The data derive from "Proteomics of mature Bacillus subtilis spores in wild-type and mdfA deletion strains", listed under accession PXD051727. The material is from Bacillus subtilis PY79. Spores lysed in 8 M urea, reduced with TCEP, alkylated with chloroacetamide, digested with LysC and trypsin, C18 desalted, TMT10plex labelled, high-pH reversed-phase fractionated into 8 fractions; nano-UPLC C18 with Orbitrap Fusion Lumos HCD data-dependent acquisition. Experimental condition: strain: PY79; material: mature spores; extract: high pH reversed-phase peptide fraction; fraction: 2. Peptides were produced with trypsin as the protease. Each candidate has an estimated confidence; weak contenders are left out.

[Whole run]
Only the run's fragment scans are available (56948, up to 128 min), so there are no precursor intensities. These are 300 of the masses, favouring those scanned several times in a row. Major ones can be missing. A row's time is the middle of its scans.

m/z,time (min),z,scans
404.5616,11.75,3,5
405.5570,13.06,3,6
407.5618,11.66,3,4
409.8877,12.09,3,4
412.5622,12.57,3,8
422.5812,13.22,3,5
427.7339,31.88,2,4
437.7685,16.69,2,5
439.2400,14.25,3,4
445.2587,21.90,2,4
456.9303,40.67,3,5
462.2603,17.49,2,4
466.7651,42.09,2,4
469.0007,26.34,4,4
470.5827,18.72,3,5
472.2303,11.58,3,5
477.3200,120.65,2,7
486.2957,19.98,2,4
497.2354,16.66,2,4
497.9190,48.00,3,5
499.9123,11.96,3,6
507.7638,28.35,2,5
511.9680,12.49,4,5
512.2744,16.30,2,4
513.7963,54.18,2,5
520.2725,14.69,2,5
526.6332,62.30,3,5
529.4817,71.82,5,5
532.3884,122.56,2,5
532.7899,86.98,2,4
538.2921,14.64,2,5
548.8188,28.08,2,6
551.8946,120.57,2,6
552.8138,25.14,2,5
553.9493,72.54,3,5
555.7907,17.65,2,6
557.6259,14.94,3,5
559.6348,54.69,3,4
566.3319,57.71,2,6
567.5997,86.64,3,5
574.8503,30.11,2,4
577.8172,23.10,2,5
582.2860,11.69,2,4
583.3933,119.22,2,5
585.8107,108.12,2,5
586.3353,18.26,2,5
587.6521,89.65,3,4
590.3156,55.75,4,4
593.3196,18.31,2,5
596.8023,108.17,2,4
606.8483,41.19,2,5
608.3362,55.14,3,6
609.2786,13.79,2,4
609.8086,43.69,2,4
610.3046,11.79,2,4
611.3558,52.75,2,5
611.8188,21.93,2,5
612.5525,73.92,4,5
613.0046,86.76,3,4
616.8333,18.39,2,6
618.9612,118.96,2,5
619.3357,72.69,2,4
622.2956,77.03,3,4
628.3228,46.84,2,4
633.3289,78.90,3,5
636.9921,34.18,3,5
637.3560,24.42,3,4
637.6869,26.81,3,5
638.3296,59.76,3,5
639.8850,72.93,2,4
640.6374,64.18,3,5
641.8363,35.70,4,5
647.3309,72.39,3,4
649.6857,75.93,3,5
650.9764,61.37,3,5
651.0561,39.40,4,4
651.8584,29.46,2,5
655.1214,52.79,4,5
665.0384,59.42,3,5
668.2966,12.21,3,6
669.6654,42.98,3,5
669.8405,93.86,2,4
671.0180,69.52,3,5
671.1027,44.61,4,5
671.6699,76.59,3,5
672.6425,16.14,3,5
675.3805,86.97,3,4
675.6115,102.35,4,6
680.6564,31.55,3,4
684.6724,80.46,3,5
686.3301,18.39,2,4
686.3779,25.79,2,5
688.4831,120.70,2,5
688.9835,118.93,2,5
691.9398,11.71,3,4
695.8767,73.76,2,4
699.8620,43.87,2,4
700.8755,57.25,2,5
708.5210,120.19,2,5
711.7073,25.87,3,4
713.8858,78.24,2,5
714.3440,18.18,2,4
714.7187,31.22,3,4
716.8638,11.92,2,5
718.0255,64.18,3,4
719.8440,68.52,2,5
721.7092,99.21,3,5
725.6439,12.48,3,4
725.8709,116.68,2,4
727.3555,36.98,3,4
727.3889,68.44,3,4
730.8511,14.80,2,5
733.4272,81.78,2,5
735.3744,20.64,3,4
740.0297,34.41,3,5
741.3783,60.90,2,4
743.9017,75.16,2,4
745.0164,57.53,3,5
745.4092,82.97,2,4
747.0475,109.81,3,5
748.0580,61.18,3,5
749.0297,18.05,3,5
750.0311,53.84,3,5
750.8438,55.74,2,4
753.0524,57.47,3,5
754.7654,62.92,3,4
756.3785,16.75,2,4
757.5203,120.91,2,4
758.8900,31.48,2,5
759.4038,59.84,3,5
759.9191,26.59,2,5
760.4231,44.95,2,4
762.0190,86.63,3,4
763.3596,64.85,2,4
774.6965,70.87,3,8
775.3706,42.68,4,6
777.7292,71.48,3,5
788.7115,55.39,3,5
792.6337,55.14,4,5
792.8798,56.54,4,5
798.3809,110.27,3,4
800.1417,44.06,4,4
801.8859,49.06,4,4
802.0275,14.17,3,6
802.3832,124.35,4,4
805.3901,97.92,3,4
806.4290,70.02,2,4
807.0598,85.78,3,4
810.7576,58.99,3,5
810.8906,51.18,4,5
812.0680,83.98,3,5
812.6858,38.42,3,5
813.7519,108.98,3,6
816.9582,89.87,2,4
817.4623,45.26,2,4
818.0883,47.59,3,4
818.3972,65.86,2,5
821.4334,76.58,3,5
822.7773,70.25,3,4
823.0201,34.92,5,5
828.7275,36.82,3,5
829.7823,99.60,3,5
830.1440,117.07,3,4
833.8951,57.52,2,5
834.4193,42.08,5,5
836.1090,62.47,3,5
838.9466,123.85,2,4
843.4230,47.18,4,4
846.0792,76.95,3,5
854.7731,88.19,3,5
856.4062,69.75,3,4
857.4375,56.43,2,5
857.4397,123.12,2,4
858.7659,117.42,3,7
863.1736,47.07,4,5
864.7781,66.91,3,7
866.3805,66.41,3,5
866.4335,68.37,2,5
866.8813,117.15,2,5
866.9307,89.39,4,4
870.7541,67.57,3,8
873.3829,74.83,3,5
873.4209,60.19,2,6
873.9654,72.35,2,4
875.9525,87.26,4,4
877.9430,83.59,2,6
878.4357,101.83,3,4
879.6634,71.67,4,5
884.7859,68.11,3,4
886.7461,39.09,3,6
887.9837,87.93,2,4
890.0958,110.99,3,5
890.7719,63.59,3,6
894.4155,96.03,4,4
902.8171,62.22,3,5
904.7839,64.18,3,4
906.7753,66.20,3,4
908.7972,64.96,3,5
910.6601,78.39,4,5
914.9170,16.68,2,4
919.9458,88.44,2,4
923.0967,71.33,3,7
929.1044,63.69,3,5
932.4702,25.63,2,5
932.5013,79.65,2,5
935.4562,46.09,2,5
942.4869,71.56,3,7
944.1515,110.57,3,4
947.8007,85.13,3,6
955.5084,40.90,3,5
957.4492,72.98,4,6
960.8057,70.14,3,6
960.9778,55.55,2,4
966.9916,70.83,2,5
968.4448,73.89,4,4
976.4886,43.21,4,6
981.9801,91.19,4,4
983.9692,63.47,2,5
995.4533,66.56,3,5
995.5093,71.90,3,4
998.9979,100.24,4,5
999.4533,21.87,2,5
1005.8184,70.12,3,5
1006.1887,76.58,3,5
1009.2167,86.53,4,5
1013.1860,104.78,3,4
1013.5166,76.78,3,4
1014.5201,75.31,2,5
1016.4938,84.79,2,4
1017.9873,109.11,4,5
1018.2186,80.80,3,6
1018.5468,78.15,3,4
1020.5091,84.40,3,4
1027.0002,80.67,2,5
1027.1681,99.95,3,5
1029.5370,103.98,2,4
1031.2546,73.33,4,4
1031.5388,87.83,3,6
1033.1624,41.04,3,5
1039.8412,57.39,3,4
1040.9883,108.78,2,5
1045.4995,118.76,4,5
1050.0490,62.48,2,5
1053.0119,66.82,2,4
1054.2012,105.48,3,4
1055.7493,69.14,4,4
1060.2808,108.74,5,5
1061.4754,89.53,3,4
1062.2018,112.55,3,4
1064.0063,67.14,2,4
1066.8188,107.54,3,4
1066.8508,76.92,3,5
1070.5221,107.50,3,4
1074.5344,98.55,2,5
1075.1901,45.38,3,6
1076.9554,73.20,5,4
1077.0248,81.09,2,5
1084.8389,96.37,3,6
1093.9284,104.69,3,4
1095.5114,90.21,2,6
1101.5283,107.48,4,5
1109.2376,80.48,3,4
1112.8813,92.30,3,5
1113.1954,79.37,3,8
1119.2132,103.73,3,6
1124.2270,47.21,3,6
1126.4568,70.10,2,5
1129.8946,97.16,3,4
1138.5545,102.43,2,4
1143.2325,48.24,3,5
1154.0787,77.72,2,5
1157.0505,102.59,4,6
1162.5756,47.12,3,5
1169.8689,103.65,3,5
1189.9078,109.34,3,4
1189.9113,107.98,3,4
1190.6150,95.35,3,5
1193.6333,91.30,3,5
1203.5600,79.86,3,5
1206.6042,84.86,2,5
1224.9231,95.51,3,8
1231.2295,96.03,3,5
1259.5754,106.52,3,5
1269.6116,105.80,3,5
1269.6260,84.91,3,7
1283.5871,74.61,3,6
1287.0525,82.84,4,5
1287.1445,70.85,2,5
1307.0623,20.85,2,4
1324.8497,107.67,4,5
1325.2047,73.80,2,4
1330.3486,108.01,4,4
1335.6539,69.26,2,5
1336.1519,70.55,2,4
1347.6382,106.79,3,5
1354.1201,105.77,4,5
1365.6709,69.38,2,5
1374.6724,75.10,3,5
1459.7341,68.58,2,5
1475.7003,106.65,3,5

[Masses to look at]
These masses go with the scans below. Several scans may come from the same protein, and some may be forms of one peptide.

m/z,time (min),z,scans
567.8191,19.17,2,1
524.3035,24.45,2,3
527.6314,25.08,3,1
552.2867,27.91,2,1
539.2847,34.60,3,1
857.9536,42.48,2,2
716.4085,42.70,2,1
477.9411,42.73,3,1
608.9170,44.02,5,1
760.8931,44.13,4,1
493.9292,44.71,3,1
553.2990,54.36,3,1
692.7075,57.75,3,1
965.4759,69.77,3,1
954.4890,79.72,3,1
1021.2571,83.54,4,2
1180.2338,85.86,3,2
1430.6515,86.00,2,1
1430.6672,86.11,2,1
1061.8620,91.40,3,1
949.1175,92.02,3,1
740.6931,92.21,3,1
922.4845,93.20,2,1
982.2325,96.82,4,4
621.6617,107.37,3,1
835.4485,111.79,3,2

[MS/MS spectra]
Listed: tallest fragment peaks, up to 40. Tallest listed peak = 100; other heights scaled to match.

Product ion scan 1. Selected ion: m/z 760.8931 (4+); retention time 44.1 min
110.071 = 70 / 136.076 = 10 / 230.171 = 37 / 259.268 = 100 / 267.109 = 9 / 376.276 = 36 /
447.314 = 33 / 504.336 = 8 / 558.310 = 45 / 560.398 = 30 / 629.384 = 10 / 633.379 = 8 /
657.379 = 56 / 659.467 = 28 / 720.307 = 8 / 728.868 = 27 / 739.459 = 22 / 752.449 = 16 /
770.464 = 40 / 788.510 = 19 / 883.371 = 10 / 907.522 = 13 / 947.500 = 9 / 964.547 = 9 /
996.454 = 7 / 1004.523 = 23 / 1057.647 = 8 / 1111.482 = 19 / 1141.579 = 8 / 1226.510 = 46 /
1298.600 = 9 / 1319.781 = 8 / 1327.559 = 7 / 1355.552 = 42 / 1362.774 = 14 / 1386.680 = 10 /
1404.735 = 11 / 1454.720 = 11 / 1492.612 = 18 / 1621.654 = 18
First choice: [TMT6plex]-AGAEVIHGPLN[Deamidated]DIHTSGHGGQEEQK[TMT6plex]
Probability correct: 0.90
Source protein: Ribonuclease J1 (rnjA, Q45493)
Identified fragments: imm. H 110.07, intact tag 230.17, y1 376.28, y2 504.34, b4 558.31, a5 629.38, y3 633.38, b5 657.38, b6-18 752.45, b6 770.46, b7 907.52, y6 947.50, b8 964.55, y7 1004.52, y8 1141.58, y11 1386.68, b12 1404.74

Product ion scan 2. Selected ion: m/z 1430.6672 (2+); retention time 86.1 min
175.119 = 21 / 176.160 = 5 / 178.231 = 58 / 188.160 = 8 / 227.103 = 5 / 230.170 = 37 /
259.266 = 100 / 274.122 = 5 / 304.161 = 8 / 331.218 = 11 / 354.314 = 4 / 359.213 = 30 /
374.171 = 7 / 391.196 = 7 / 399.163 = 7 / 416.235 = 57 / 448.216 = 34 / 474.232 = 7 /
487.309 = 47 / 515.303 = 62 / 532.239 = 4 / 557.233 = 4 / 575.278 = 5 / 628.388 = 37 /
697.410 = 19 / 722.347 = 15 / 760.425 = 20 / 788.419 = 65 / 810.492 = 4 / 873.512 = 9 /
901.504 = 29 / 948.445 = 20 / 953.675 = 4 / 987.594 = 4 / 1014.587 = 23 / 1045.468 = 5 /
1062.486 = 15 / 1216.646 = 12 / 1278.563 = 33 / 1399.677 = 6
First choice: [TMT6plex]-EGVLC[Carbamidomethyl]LLSDSTNSENPEFTM[Oxidation]SER
Probability correct: 0.99
Source protein: Ribonuclease J1 (rnjA, Q45493)
Identified fragments: y1 175.12, int. PE 227.10, intact tag 230.17, int. LC[Carbamidomethyl] 274.12, y2 304.16, a1 331.22, b1 359.21, y3-17 374.17, y3 391.20, b2 416.24, y4-64 474.23, a3 487.31, b3 515.30, y5-64 575.28, b4 628.39, y6-64 722.35, a5 760.43, b5 788.42, a6 873.51, b6 901.50, y8-64 948.45, b7 1014.59, y9-64 1062.49, b9 1216.65, y11-64 1278.56

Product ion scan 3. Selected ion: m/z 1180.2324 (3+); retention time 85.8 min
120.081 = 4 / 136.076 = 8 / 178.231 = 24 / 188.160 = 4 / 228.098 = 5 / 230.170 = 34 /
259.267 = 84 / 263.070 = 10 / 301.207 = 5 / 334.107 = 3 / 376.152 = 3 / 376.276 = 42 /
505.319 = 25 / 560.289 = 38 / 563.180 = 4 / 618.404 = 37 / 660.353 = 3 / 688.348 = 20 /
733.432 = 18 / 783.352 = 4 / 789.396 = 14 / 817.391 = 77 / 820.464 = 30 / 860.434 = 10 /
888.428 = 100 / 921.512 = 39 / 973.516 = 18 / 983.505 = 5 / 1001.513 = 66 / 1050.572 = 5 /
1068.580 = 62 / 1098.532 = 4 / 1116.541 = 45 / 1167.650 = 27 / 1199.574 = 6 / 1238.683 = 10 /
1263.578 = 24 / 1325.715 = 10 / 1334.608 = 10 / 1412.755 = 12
First choice: [TMT6plex]-AGSDQEAIDM[Oxidation]ANDTEYGLSSAVFTSDLEK[TMT6plex]
Probability correct: 0.99
Source protein: Putative aldehyde dehydrogenase AldY (aldY, P94358)
Identified fragments: imm. F 120.08, imm. Y 136.08, intact tag 230.17, int. DM[Oxidation] 263.07, b1 301.21, int. DM[Oxidation]A 334.11, int. IDM[Oxidation] 376.15, y1 376.28, y2 505.32, b4 560.29, y3 618.40, a5 660.35, b5 688.35, y4 733.43, a6 789.40, b6 817.39, y5 820.46, a7 860.43, b7 888.43, y6 921.51, a8 973.52, b8-18 983.51, b8 1001.51, y7-18 1050.57, y7 1068.58, b9-18 1098.53, b9 1116.54, y8 1167.65, b10-64 1199.57, y9 1238.68, b10 1263.58, y10 1325.72, b11 1334.61, y11 1412.76

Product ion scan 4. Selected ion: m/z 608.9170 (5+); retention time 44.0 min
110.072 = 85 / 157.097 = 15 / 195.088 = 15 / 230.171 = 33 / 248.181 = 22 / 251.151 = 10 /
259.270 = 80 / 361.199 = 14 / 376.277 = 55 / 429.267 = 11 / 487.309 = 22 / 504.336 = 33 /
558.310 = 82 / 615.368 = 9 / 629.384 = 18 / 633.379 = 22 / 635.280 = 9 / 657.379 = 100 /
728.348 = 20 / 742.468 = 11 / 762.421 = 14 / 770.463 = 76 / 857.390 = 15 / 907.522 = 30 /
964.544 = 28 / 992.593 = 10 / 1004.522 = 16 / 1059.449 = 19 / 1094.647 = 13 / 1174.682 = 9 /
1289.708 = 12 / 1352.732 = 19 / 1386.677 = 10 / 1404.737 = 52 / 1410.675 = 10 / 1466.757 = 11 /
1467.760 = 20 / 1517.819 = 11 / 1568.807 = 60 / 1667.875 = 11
Same neutral mass as scan 1, in a different charge state and at about the same time. The peaks in common include that scan's b7, b8, b12, y1, y2, y3, y7 and y11.
First choice: [TMT6plex]-AGAEVIHGPLN[Deamidated]DIHTSGHGGQEEQK[TMT6plex]
Probability correct: 0.98
Source protein: Ribonuclease J1 (rnjA, Q45493)
Identified fragments: imm. H 110.07, int. HG 195.09, intact tag 230.17, int. IH 251.15, y1 376.28, b3 429.27, y2-17 487.31, y2 504.34, b4 558.31, y3-18 615.37, a5 629.38, y3 633.38, b5 657.38, a6 742.47, y4 762.42, b6 770.46, b7 907.52, b8 964.54, y7 1004.52, b10 1174.68, b11 1289.71, y11 1386.68, b12 1404.74, b13 1517.82

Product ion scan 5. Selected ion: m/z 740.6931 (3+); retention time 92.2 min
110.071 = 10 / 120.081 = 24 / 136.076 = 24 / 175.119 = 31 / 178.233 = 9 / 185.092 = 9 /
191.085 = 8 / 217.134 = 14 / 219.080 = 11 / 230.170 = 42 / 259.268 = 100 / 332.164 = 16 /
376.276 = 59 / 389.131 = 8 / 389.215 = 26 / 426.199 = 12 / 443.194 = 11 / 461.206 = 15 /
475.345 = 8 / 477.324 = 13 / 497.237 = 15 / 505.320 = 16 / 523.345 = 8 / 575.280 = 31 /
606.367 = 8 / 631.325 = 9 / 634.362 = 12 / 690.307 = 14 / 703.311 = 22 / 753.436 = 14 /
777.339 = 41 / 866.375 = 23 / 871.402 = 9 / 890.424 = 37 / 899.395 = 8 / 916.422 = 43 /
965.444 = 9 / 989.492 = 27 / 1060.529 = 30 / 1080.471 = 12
First choice: M[Oxidation]ALELGGNNPFAVLSDADVDR
Probability correct: 0.99
Source protein: Putative aldehyde dehydrogenase AldY (aldY, P94358)
Identified fragments: imm. F 120.08, y1 175.12, a2 191.09, b2 219.08, b3 332.16, int. SDAD 389.13, y3 389.22, b4-18 443.19, b4 461.21, y5 575.28, y6 690.31, y7 777.34, y8 890.42, b9-17 899.40, b9 916.42, y9 989.49, y10 1060.53

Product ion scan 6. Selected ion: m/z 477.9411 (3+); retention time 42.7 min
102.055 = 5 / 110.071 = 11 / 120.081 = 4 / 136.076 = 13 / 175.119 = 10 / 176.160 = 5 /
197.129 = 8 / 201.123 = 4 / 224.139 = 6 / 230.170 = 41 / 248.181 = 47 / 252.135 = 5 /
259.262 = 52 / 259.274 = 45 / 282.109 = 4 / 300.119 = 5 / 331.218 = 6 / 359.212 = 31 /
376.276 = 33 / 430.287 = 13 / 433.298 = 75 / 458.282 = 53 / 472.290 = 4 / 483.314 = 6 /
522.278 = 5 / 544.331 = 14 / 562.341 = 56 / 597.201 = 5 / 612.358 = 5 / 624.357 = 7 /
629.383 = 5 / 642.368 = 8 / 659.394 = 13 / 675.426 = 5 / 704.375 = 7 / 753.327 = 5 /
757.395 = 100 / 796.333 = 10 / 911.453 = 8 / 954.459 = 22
First choice: [TMT6plex]-EVPSDIEGK[TMT6plex]
Probability correct: 0.99
Source protein: Putative aldehyde dehydrogenase AldY (aldY, P94358)
Identified fragments: imm. E 102.06, int. VP 197.13, intact tag 230.17, int. PSD-18 282.11, int. PSD 300.12, a1 331.22, b1 359.21, y1 376.28, a2 430.29, y2 433.30, b2 458.28, y3-18 544.33, y3 562.34, b4-18 624.36, b4 642.37, y4 675.43, b5 757.40

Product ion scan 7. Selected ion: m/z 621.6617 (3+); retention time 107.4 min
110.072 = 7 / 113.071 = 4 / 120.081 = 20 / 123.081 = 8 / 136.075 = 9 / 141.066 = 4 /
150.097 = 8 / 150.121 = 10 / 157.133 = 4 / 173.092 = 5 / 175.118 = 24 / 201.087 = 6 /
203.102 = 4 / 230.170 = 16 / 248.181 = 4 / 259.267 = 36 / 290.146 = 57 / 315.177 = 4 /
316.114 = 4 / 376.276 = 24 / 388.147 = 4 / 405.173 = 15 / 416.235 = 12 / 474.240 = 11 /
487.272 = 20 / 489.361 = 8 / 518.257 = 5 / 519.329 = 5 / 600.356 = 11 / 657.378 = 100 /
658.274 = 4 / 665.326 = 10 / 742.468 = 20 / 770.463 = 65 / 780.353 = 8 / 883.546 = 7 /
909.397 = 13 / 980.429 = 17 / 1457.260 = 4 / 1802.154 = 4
First choice: [TMT6plex]-ADAIGLLAEDFLN[Deamidated]DR
Probability correct: 0.99
Source protein: Protein PhoH2 (ylaK, O07635)
Identified fragments: imm. F 120.08, int. AE-28 173.09, y1 175.12, int. AE 201.09, intact tag 230.17, y2 290.15, int. AED 316.11, y3-17 388.15, y3 405.17, b2 416.24, b3 487.27, y4 518.26, b4 600.36, b5 657.38, y5 665.33, a6 742.47, b6 770.46, y6 780.35, b7 883.55, y7 909.40, y8 980.43

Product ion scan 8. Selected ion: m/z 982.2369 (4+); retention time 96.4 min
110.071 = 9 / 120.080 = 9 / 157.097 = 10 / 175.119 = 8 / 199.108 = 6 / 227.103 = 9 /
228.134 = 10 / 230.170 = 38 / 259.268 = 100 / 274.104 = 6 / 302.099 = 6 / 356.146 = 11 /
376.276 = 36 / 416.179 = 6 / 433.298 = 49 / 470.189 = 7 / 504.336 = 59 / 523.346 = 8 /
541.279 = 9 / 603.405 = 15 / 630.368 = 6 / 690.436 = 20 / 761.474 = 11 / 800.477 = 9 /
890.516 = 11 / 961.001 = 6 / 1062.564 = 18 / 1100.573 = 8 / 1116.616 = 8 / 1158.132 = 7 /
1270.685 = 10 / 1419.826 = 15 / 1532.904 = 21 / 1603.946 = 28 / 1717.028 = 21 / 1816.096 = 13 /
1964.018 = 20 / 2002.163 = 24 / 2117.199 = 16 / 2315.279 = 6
First choice: [TMT6plex]-DC[Carbamidomethyl]GIPEENC[Carbamidomethyl]FIMDNGEVLALK[TMT6plex]GDEASVAGK[TMT6plex]
Probability correct: 0.90
Source protein: Ribonuclease J1 (rnjA, Q45493)
Identified fragments: imm. F 120.08, int. PE-28 199.11, int. PE 227.10, int. VAG 228.13, intact tag 230.17, int. GDE 302.10, int. PEE 356.15, y1 376.28, y2 433.30, int. PEEN 470.19, y3 504.34, y4 603.41, y5 690.44, y6 761.47, y7 890.52, y9 1062.56, y10 1419.83, y11 1532.90, y12 1603.95, y13 1717.03, y14 1816.10, y16 2002.16

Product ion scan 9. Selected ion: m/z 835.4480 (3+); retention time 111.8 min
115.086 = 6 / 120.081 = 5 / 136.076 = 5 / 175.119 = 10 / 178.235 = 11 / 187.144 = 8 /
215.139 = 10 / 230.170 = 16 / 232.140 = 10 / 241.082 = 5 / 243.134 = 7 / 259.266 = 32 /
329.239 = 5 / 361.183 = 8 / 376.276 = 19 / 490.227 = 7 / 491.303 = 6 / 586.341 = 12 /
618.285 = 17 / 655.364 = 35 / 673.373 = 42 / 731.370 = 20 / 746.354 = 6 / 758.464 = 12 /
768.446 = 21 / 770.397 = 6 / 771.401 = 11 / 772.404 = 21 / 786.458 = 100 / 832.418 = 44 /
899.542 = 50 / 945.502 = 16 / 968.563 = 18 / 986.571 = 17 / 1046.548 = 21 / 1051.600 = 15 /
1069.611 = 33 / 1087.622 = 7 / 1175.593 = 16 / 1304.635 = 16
First choice: [TMT6plex]-VQESLISTLEETLTIQEEGR
Probability correct: 0.99
Source protein: Uncharacterized protein YaaN (yaaN, P37535)
Identified fragments: y1 175.12, int. TL-28 187.14, int. TL 215.14, intact tag 230.17, y2 232.14, int. LE 243.13, b1 329.24, y3 361.18, y4 490.23, b3 586.34, y5 618.29, b4-18 655.36, b4 673.37, y6 731.37, a5 758.46, b5-18 768.45, b5 786.46, y7 832.42, b6 899.54, y8 945.50, b7-18 968.56, b7 986.57, y9 1046.55, b8-18 1069.61, b8 1087.62, y10 1175.59, y11 1304.64

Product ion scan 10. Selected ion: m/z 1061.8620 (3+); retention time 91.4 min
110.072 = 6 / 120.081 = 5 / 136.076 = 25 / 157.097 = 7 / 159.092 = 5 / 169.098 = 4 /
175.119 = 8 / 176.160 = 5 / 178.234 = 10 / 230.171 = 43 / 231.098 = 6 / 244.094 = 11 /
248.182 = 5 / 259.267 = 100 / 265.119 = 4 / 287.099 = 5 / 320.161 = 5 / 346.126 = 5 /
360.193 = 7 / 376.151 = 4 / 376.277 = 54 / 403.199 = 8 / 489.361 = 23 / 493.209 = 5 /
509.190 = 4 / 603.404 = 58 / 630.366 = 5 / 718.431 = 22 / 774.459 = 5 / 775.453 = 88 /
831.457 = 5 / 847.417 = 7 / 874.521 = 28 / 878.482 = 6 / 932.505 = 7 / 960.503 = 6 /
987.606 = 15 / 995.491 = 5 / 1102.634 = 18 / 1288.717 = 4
First choice: [TMT6plex]-LATDC[Carbamidomethyl]GIPEENC[Carbamidomethyl]FIM[Oxidation]DNGEVLALK[TMT6plex]
Probability correct: 0.60
Source protein: Ribonuclease J1 (rnjA, Q45493), if the peptide is right
Identified fragments: imm. F 120.08, intact tag 230.17, y1 376.28, y2 489.36, b4 630.37, b6 847.42, a7 932.51, b7 960.50

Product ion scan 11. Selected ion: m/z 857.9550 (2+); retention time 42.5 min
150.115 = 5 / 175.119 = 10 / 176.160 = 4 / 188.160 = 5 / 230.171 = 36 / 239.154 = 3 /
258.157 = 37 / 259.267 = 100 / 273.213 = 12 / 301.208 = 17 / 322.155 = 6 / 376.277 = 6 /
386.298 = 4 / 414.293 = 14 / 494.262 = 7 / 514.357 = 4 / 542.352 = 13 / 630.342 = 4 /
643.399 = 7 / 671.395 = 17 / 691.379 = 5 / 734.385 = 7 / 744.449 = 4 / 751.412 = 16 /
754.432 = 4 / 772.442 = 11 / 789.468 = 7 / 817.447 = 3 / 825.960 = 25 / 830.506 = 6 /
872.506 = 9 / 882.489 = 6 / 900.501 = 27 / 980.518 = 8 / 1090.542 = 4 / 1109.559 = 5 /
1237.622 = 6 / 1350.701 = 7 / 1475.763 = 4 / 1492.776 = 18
First choice: [TMT6plex]-ALQETQPPLADM[Oxidation]R
Probability correct: 0.99
Source protein: Cytochrome c biogenesis protein ResB (resB, P35161)
Identified fragments: y1 175.12, intact tag 230.17, y2-64 258.16, a1 273.21, b1 301.21, y2 322.16, a2 386.30, b2 414.29, int. PPLAD 494.26, a3 514.36, b3 542.35, a4 643.40, b4 671.40, a5 744.45, y7-64 751.41, b5-18 754.43, b5 772.44, precursor-64^2 825.96, a6 872.51, b6-18 882.49, b6 900.50, y9-64 980.52, y10-64 1109.56, y11-64 1237.62, y12-64 1350.70

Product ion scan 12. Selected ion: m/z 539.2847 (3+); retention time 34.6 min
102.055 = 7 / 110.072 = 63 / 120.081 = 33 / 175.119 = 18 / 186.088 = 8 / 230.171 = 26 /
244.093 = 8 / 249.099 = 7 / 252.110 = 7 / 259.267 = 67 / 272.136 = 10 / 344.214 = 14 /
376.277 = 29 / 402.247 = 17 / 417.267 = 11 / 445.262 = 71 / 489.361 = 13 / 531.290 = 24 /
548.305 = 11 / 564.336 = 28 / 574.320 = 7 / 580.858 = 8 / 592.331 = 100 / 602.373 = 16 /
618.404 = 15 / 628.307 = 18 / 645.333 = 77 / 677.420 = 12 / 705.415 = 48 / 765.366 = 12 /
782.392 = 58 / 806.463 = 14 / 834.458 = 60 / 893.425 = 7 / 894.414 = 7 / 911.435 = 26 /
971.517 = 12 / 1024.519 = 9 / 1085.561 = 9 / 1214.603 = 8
First choice: [TMT6plex]-NTFIEHNEINR
Probability correct: 0.99
Source protein: Ribonuclease J1 (rnjA, Q45493)
Identified fragments: imm. E 102.06, imm. H 110.07, imm. F 120.08, y1 175.12, intact tag 230.17, int. NE 244.09, int. HN 252.11, y2-17 272.14, b1 344.21, y3 402.25, a2 417.27, b2 445.26, y4 531.29, a3 564.34, b3-18 574.32, b3 592.33, y5-17 628.31, y5 645.33, a4 677.42, b4 705.42, y6-17 765.37, y6 782.39, a5 806.46, b5 834.46, y7-18 893.43, y7-17 894.41, y7 911.44, b6 971.52, y8 1024.52, b7 1085.56, b8 1214.60

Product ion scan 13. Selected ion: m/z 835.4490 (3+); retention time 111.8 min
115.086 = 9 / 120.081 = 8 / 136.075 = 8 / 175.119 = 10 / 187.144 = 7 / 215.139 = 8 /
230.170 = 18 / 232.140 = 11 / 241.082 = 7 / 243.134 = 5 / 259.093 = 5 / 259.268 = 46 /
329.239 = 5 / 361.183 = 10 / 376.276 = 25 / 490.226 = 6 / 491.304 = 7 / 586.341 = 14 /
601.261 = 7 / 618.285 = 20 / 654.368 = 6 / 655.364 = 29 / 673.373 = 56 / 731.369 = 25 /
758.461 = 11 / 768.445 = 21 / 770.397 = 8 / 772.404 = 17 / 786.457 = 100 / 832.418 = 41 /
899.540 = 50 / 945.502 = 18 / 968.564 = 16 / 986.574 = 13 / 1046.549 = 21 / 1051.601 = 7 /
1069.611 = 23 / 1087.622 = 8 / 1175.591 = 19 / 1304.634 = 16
Same precursor as scan 9 and at about the same time. The peaks in common include scan 9's y4, y5, y6, y7, y8, y9, y10 and y11.
First choice: [TMT6plex]-VQESLISTLEETLTIQEEGR
Probability correct: 0.99
Source protein: Uncharacterized protein YaaN (yaaN, P37535)
Identified fragments: y1 175.12, int. TL-28 187.14, int. TL 215.14, intact tag 230.17, y2 232.14, int. EE-18 241.08, int. LE 243.13, int. EE 259.09, b1 329.24, y3 361.18, y4 490.23, b3 586.34, y5-17 601.26, y5 618.29, b4-18 655.36, b4 673.37, y6 731.37, a5 758.46, b5-18 768.45, b5 786.46, y7 832.42, b6 899.54, y8 945.50, b7-18 968.56, b7 986.57, y9 1046.55, b8-18 1069.61, b8 1087.62, y10 1175.59, y11 1304.63

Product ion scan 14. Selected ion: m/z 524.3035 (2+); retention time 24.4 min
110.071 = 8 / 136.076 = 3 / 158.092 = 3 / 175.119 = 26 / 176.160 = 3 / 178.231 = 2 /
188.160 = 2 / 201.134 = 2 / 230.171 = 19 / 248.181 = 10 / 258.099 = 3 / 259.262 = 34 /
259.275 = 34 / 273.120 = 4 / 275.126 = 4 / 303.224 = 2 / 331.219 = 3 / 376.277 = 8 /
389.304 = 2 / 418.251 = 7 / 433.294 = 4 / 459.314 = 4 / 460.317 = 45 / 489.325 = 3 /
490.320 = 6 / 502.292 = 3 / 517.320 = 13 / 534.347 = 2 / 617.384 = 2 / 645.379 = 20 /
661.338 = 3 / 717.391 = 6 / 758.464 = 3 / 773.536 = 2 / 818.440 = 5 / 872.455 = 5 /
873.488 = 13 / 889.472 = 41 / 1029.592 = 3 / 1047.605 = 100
First choice: [TMT6plex]-TSVQIDR
Probability correct: 0.99
Source protein: Uncharacterized protein YaaN (yaaN, P37535)
Identified fragments: y1-17 158.09, y1 175.12, intact tag 230.17, y2-17 273.12, a1 303.22, b1 331.22, b2 418.25, a3 489.33, b3 517.32, a4 617.38, b4 645.38, y6 717.39, b5 758.46, b6 873.49, precursor 1047.61

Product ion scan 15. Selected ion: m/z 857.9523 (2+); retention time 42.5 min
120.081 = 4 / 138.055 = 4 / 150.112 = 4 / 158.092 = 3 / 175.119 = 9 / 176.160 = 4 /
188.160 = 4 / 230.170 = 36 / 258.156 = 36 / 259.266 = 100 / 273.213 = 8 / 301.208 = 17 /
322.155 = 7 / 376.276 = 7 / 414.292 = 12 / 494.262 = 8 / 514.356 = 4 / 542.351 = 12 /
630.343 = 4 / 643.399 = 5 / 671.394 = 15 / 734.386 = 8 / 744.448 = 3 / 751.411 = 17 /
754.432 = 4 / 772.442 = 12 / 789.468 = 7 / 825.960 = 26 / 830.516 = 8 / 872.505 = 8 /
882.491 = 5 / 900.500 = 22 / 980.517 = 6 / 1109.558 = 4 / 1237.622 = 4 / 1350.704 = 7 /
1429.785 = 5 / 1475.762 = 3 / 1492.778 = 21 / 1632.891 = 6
Same precursor as scan 11 and at about the same time. Recurring here: that scan's b1, b2, b3, b4, b5, b6, y1 and y2.
First choice: [TMT6plex]-ALQETQPPLADM[Oxidation]R
Probability correct: 0.99
Source protein: Cytochrome c biogenesis protein ResB (resB, P35161)
Identified fragments: y1-17 158.09, y1 175.12, intact tag 230.17, y2-64 258.16, a1 273.21, b1 301.21, y2 322.16, b2 414.29, int. PPLAD 494.26, a3 514.36, b3 542.35, a4 643.40, b4 671.39, a5 744.45, y7-64 751.41, b5-18 754.43, b5 772.44, precursor-64^2 825.96, a6 872.51, b6-18 882.49, b6 900.50, b7-17 980.52, y10-64 1109.56, y11-64 1237.62, y12-64 1350.70

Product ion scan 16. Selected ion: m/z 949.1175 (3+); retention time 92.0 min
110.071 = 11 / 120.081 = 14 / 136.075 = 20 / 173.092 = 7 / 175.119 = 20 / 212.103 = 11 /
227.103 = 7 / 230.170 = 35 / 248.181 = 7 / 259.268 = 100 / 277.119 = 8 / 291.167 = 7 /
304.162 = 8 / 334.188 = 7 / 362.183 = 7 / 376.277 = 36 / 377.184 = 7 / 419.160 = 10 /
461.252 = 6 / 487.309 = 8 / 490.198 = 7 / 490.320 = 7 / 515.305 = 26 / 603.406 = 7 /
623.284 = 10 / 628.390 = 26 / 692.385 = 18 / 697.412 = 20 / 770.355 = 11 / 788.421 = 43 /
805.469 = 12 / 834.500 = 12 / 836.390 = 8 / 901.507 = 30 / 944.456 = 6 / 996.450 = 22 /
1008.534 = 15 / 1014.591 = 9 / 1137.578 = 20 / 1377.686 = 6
First choice: [TMT6plex]-EGVLC[Carbamidomethyl]LLSDSTNSENPEFTMSER selected as M+1
Probability correct: 0.85
Source protein: Ribonuclease J1 (rnjA, Q45493)
Identified fragments: imm. F 120.08, y1 175.12, intact tag 230.17, y2 304.16, a3 487.31, b3 515.31, y5 623.28, b4 628.39, y6 770.36, b5 788.42, b6 901.51, y8 996.45, b7 1014.59

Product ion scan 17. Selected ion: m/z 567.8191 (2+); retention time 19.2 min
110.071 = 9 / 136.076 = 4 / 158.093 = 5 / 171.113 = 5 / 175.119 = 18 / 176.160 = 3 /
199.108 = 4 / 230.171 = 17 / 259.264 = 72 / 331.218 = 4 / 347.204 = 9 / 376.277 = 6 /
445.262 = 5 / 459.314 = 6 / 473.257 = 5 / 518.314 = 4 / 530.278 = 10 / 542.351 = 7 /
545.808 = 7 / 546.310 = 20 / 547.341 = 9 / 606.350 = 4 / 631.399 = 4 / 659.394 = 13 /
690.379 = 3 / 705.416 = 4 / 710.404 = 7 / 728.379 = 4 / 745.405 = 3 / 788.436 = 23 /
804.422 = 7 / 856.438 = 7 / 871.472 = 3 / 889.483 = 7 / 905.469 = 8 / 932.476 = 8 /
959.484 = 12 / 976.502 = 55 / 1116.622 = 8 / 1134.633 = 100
First choice: [TMT6plex]-TNTIETAR
Probability correct: 0.99
Source protein: Uncharacterized protein YaaN (yaaN, P37535)
Identified fragments: y1-17 158.09, y1 175.12, intact tag 230.17, b1 331.22, y3 347.20, b2 445.26, a3 518.31, b3 546.31, a4 631.40, b4 659.39, y6 690.38, b5 788.44, y7 804.42, b6-18 871.47, b6 889.48, precursor 1134.63

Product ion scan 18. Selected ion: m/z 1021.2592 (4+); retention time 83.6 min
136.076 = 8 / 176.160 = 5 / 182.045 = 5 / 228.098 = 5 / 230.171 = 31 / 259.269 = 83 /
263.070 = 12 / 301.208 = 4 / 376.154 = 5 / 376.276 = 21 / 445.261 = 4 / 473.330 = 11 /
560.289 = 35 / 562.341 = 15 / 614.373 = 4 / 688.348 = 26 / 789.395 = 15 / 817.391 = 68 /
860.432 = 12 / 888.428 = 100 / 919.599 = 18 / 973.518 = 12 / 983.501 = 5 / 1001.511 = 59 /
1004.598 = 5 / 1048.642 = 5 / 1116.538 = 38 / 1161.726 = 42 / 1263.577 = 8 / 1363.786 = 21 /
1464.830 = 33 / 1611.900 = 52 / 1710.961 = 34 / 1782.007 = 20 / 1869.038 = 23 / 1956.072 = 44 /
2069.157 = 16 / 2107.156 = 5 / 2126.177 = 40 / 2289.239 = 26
Relative to scan 3, this peptide measures about 543.33 Da heavier. Recurring here: scan 3's b4, b5, b6, b7, b8, b9, b10 and y1. Moved by the same mass: scan 3's y2 to 1048.64 (y5 here), y3 to 1161.73 (y6 here), y5 to 1363.79 (y8 here), y6 to 1464.83 (y9 here), y7 to 1611.90 (y10 here).
First choice: [TMT6plex]-AGSDQEAIDM[Oxidation]ANDTEYGLSSAVFTSDLEK[TMT6plex]GEK[TMT6plex]
Probability correct: 0.99
Source protein: Putative aldehyde dehydrogenase AldY (aldY, P94358)
Identified fragments: imm. Y 136.08, intact tag 230.17, int. DM[Oxidation] 263.07, b1 301.21, int. IDM[Oxidation] 376.15, y1 376.28, b3 445.26, b4 560.29, y3 562.34, b5 688.35, a6 789.40, b6 817.39, a7 860.43, b7 888.43, y4 919.60, a8 973.52, b8-18 983.50, b8 1001.51, y5 1048.64, b9 1116.54, y6 1161.73, b10 1263.58, y8 1363.79, y9 1464.83, y10 1611.90, y11 1710.96, y12 1782.01, y13 1869.04, y14 1956.07, y15 2069.16, y16 2126.18, y17 2289.24

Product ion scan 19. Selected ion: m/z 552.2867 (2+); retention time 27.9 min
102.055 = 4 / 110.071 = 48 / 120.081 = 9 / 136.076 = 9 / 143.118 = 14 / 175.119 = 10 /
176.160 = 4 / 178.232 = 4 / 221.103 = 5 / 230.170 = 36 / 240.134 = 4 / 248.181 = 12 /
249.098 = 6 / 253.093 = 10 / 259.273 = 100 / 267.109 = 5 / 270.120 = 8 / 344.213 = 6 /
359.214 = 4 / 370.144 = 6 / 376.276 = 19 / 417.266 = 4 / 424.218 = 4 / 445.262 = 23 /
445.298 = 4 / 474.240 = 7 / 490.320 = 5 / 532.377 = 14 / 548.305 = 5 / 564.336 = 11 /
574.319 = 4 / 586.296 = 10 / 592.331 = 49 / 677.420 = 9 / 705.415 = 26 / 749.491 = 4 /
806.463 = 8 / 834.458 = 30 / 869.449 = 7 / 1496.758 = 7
Compared with scan 12, this peptide measures about 512.27 Da lighter. Shared peaks include scan 12's b1, b2, b3, b4 and b5. Shifted by that mass: scan 12's y6 to 270.12 (y2 here).
First choice: [TMT6plex]-NTFIEHN
Probability correct: 0.95
Source protein: Ribonuclease J1 (rnjA, Q45493)
Identified fragments: imm. E 102.06, imm. H 110.07, imm. F 120.08, intact tag 230.17, int. EH-18 249.10, y2-17 253.09, int. EH 267.11, y2 270.12, b1 344.21, a2 417.27, b2 445.26, a3 564.34, b3-18 574.32, b3 592.33, a4 677.42, b4 705.42, a5 806.46, b5 834.46

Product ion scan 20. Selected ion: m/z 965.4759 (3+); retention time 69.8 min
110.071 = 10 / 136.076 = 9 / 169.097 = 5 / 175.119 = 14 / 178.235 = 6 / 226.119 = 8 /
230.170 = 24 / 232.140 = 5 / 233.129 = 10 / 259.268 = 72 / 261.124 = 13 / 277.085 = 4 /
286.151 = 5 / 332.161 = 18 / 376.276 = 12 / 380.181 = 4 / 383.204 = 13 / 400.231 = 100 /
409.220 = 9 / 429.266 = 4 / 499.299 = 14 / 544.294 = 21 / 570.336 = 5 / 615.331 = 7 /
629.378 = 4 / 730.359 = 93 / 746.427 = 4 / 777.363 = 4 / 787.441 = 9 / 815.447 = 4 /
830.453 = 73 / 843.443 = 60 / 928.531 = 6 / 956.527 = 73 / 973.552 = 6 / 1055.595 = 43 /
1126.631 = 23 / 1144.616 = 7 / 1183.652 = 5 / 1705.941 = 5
First choice: [TMT6plex]-AQDADILVAGGM[Oxidation]ESM[Oxidation]SNIPYAVPAGR
Probability correct: 0.99
Source protein: Acetyl-CoA acetyltransferase (mmgA, P45855)
Identified fragments: imm. Y 136.08, int. PA 169.10, y1 175.12, int. PAG 226.12, intact tag 230.17, y2 232.14, int. PY-28 233.13, int. PY 261.12, int. M[Oxidation]E 277.09, y3-17 286.15, int. PYA 332.16, y4-17 383.20, y4 400.23, b2 429.27, y5 499.30, b3 544.29, y6 570.34, b4 615.33, b5 730.36, a6 815.45, y8 830.45, b6 843.44, a7 928.53, b7 956.53, b8 1055.60, b9 1126.63, y11 1144.62, b10 1183.65

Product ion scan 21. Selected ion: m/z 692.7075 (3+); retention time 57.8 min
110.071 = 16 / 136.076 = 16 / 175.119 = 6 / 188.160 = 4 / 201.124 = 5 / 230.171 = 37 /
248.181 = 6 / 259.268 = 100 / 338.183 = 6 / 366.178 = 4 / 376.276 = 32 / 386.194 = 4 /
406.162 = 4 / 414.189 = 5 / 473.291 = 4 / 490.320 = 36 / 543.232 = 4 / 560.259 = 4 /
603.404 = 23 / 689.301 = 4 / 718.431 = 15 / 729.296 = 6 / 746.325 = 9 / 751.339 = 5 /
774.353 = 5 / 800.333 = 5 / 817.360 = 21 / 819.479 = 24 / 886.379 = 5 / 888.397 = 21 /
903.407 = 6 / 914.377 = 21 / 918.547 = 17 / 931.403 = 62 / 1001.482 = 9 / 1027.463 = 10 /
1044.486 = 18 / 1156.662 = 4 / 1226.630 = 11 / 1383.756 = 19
First choice: [TMT6plex]-ILEQSDAHDAYDLK[TMT6plex]
Probability correct: 0.60
Source protein: Transcription activator GutR (gutR, P39143), if the peptide is right
Identified fragments: imm. H 110.07, imm. Y 136.08, intact tag 230.17, y1 376.28

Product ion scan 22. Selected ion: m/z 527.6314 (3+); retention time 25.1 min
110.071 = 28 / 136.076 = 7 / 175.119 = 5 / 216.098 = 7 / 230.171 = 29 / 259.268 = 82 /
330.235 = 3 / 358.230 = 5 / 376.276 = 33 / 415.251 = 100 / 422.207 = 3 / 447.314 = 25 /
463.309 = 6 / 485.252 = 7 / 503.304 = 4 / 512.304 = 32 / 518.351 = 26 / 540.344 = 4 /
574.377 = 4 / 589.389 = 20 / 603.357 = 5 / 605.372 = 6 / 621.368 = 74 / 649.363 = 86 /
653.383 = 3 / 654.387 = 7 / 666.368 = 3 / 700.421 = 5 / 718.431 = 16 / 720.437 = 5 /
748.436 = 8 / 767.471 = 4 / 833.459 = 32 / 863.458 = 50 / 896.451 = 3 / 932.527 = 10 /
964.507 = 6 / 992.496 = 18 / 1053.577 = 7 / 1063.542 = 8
First choice: [TMT6plex]-GAGPHVDEAAAK[TMT6plex]
Probability correct: 0.99
Source protein: Ribonuclease HIII (rnhC, P94541)
Identified fragments: imm. H 110.07, intact tag 230.17, a2 330.24, b2 358.23, y1 376.28, b3 415.25, y2 447.31, b4 512.30, y3 518.35, y4 589.39, a5 621.37, b5 649.36, y5-18 700.42, y5 718.43, a6 720.44, b6 748.44, y6 833.46, b7 863.46, y7 932.53, a8 964.51, b8 992.50, b9 1063.54

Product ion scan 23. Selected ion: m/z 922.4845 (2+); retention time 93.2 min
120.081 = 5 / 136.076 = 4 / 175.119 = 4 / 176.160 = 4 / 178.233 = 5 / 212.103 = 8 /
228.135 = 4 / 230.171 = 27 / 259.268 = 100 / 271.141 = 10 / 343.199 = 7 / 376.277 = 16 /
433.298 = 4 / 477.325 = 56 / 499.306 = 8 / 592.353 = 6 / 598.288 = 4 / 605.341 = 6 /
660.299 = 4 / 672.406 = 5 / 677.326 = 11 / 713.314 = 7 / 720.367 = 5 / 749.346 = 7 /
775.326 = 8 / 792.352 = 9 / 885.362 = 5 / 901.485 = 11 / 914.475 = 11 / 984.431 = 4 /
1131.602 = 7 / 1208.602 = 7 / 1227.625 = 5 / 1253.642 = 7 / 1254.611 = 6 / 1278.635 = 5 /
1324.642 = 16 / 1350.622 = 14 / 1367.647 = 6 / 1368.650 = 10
First choice: unidentified

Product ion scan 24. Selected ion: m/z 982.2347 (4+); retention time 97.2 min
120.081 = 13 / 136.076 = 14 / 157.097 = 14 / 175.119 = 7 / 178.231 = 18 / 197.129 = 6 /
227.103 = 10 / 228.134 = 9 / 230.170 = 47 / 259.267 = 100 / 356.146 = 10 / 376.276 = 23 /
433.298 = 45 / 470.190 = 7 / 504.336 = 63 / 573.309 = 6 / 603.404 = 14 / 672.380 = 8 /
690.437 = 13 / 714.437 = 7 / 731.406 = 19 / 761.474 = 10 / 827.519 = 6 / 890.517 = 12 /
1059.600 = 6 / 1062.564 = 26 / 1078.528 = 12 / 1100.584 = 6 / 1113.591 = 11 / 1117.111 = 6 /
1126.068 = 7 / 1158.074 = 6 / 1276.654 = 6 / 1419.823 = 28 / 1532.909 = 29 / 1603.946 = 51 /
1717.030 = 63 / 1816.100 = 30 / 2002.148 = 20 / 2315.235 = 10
Same precursor as scan 8. Recurring here: that scan's y7, y9, y10, y11, y12, y13, y14 and y16.
First choice: [TMT6plex]-DC[Carbamidomethyl]GIPEENC[Carbamidomethyl]FIMDNGEVLALK[TMT6plex]GDEASVAGK[TMT6plex]
Probability correct: 0.90
Source protein: Ribonuclease J1 (rnjA, Q45493)
Identified fragments: imm. F 120.08, int. PE 227.10, int. VAG 228.13, intact tag 230.17, int. PEE 356.15, y1 376.28, y2 433.30, int. PEEN 470.19, y3 504.34, y4 603.40, y5 690.44, y6 761.47, y7 890.52, y9 1062.56, y10 1419.82, y11 1532.91, y12 1603.95, y13 1717.03, y14 1816.10, y16 2002.15

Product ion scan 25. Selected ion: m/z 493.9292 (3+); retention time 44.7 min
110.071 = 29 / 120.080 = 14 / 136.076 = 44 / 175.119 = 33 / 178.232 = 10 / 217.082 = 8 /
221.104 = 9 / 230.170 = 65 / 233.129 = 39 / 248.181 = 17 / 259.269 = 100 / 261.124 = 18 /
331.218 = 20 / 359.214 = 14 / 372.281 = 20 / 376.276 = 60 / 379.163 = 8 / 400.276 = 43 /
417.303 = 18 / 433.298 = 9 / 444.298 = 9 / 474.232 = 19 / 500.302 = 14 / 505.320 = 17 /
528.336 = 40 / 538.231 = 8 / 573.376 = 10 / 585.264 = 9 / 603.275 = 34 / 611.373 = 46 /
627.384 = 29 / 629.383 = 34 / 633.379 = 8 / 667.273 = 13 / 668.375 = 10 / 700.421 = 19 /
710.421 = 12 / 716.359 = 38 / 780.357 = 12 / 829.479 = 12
First choice: [TMT6plex]-GIQTALEM[Oxidation]TDR
Probability correct: 0.99
Source protein: RsbT co-antagonist protein RsbRA (rsbRA, P42409)
Identified fragments: y1 175.12, intact tag 230.17, a2 372.28, b2 400.28, y4-64 474.23, b3 528.34, y4 538.23, y5-64 603.28, b4-18 611.37, b4 629.38, y5 667.27, b5 700.42, y6-64 716.36, y6 780.36

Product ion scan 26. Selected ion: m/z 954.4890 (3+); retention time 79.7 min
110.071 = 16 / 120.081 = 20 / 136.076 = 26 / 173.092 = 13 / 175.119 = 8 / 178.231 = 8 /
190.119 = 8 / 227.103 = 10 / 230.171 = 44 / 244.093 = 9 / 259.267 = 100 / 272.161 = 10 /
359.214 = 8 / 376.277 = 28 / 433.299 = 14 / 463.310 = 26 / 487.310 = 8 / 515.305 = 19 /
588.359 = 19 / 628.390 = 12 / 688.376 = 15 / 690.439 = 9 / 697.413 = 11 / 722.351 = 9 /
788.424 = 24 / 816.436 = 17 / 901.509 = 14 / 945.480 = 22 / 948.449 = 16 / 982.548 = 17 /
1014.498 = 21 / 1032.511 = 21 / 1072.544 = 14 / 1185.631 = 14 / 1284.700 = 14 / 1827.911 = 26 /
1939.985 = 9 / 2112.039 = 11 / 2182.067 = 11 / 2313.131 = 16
First choice: [TMT6plex]-ELSEQESYQLTDQVYENISK[TMT6plex]
Probability correct: 0.90
Source protein: RsbT co-antagonist protein RsbRA (rsbRA, P42409)
Identified fragments: imm. Y 136.08, intact tag 230.17, b1 359.21, y1 376.28, y2 463.31, b4 688.38, y4 690.44, b5 816.44, b6 945.48, y6 982.55, b7-18 1014.50, b7 1032.51

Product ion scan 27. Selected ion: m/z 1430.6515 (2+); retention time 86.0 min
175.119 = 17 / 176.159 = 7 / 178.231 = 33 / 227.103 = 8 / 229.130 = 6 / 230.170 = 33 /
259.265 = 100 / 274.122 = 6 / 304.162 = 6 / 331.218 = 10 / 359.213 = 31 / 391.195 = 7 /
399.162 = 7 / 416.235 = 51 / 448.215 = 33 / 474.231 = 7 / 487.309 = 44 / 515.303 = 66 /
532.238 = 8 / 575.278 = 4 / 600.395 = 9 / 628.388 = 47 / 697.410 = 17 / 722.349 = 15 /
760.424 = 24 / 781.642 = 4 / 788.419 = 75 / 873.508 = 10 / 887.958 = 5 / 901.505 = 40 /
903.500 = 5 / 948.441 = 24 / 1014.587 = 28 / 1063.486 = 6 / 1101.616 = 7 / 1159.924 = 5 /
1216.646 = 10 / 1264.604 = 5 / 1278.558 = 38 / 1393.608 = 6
Same precursor as scan 2 and at about the same time. Recurring here: that scan's b4, b5, b6, b7, b9, y1, y2 and y3.
First choice: [TMT6plex]-EGVLC[Carbamidomethyl]LLSDSTNSENPEFTM[Oxidation]SER
Probability correct: 0.90
Source protein: Ribonuclease J1 (rnjA, Q45493)
Identified fragments: y1 175.12, int. PE 227.10, intact tag 230.17, int. LC[Carbamidomethyl] 274.12, y2 304.16, a1 331.22, b1 359.21, y3 391.20, b2 416.24, y4-64 474.23, a3 487.31, b3 515.30, y5-64 575.28, a4 600.40, b4 628.39, y6-64 722.35, a5 760.42, b5 788.42, a6 873.51, b6 901.51, y8-64 948.44, b7 1014.59, b8 1101.62, b9 1216.65, y11-64 1278.56

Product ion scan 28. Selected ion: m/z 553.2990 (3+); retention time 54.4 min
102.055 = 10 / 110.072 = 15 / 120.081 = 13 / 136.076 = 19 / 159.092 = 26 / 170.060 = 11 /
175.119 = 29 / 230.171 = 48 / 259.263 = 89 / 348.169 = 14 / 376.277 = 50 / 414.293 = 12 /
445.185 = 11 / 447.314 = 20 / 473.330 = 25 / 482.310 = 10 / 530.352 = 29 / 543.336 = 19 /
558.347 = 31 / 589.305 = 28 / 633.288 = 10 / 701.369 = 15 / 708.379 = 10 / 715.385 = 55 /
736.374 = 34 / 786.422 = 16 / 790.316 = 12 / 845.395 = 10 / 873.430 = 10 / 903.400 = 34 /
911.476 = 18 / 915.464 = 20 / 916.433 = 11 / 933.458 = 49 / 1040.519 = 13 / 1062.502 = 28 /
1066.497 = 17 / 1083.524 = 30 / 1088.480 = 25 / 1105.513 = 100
First choice: [TMT6plex]-EIGDGM[Oxidation]LTNPIPR
Probability correct: 0.90
Source protein: Putative aldehyde dehydrogenase AldY (aldY, P94358)
Identified fragments: imm. E 102.06, y1 175.12, intact tag 230.17, y4 482.31, b5 701.37

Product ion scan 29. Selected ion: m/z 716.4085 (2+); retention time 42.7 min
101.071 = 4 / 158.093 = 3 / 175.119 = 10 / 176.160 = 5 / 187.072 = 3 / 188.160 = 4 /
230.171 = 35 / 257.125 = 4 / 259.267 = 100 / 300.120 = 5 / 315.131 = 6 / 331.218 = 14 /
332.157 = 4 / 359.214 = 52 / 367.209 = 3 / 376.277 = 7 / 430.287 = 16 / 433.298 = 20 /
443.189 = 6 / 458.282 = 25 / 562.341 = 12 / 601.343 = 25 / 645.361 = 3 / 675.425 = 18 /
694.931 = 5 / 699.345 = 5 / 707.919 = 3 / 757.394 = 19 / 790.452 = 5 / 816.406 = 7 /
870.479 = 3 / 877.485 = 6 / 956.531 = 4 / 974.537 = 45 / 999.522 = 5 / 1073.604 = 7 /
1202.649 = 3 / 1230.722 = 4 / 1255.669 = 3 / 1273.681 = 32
Same neutral mass as scan 6, in a different charge state and at about the same time. Shared peaks include scan 6's b1, b2, b5, y1, y2, y3 and y4.
First choice: [TMT6plex]-EVPSDIEGK[TMT6plex]
Probability correct: 0.99
Source protein: Putative aldehyde dehydrogenase AldY (aldY, P94358)
Identified fragments: int. EG 187.07, intact tag 230.17, int. PSD 300.12, a1 331.22, b1 359.21, y1 376.28, a2 430.29, y2 433.30, b2 458.28, y3 562.34, y4 675.43, b5 757.39, y5 790.45, b6 870.48, y6 877.49, y7-18 956.53, y7 974.54, b7 999.52, y8 1073.60

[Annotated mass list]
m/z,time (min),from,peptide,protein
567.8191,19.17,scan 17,[TMT6plex]-TNTIETAR,yaaN
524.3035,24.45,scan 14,[TMT6plex]-TSVQIDR,yaaN
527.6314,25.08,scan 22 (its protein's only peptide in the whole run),[TMT6plex]-GAGPHVDEAAAK[TMT6plex],rnhC (rests on one peptide)
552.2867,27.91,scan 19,[TMT6plex]-NTFIEHN,rnjA
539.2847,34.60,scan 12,[TMT6plex]-NTFIEHNEINR,rnjA
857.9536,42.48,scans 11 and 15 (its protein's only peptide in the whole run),[TMT6plex]-ALQETQPPLADM[Oxidation]R,resB (rests on one peptide)
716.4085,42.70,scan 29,[TMT6plex]-EVPSDIEGK[TMT6plex],aldY
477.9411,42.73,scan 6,[TMT6plex]-EVPSDIEGK[TMT6plex],aldY
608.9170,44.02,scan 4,[TMT6plex]-AGAEVIHGPLN[Deamidated]DIHTSGHGGQEEQK[TMT6plex],rnjA
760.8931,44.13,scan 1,[TMT6plex]-AGAEVIHGPLN[Deamidated]DIHTSGHGGQEEQK[TMT6plex],rnjA
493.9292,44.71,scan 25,[TMT6plex]-GIQTALEM[Oxidation]TDR,rsbRA
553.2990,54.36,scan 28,[TMT6plex]-EIGDGM[Oxidation]LTNPIPR,aldY
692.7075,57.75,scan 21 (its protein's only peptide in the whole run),[TMT6plex]-ILEQSDAHDAYDLK[TMT6plex] (uncertain),"gutR, if the peptide is right (rests on one peptide)"
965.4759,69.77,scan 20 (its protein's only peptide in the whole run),[TMT6plex]-AQDADILVAGGM[Oxidation]ESM[Oxidation]SNIPYAVPAGR,mmgA (rests on one peptide)
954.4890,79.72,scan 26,[TMT6plex]-ELSEQESYQLTDQVYENISK[TMT6plex],rsbRA
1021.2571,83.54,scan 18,[TMT6plex]-AGSDQEAIDM[Oxidation]ANDTEYGLSSAVFTSDLEK[TMT6plex]GEK[TMT6plex],aldY
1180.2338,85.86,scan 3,[TMT6plex]-AGSDQEAIDM[Oxidation]ANDTEYGLSSAVFTSDLEK[TMT6plex],aldY
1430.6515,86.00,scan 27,[TMT6plex]-EGVLC[Carbamidomethyl]LLSDSTNSENPEFTM[Oxidation]SER,rnjA
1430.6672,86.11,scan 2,[TMT6plex]-EGVLC[Carbamidomethyl]LLSDSTNSENPEFTM[Oxidation]SER,rnjA
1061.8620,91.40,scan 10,[TMT6plex]-LATDC[Carbamidomethyl]GIPEENC[Carbamidomethyl]FIM[Oxidation]DNGEVLALK[TMT6plex] (uncertain),"rnjA, if the peptide is right"
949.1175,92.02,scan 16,[TMT6plex]-EGVLC[Carbamidomethyl]LLSDSTNSENPEFTMSER selected as M+1,rnjA
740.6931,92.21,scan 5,M[Oxidation]ALELGGNNPFAVLSDADVDR,aldY
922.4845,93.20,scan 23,unknown,-
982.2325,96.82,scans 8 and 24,[TMT6plex]-DC[Carbamidomethyl]GIPEENC[Carbamidomethyl]FIMDNGEVLALK[TMT6plex]GDEASVAGK[TMT6plex],rnjA
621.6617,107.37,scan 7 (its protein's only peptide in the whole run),[TMT6plex]-ADAIGLLAEDFLN[Deamidated]DR,ylaK (rests on one peptide)
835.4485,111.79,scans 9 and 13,[TMT6plex]-VQESLISTLEETLTIQEEGR,yaaN

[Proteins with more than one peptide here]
- Scans 1, 2, 4, 8, 12, 16, 19, 24 and 27: 5 peptides of Ribonuclease J1 (rnjA, Q45493). These scans cover residues 187-209, 277-287, 351-375 and 405-434 of its 555 residues. Scan 10 may belong here too.
- Scans 3, 5, 6, 18, 28 and 29: 5 peptides of Putative aldehyde dehydrogenase AldY (aldY, P94358). These scans cover residues 127-135, 213-225, 250-270 and 392-423 of its 485 residues.
- Scans 9, 13, 14 and 17: 3 peptides of Uncharacterized protein YaaN (yaaN, P37535). These scans cover residues 144-150, 318-325 and 340-359 of its 386 residues.
- Scans 25 and 26: 2 peptides of RsbT co-antagonist protein RsbRA (rsbRA, P42409). These scans cover residues 28-47 and 257-267 of its 274 residues.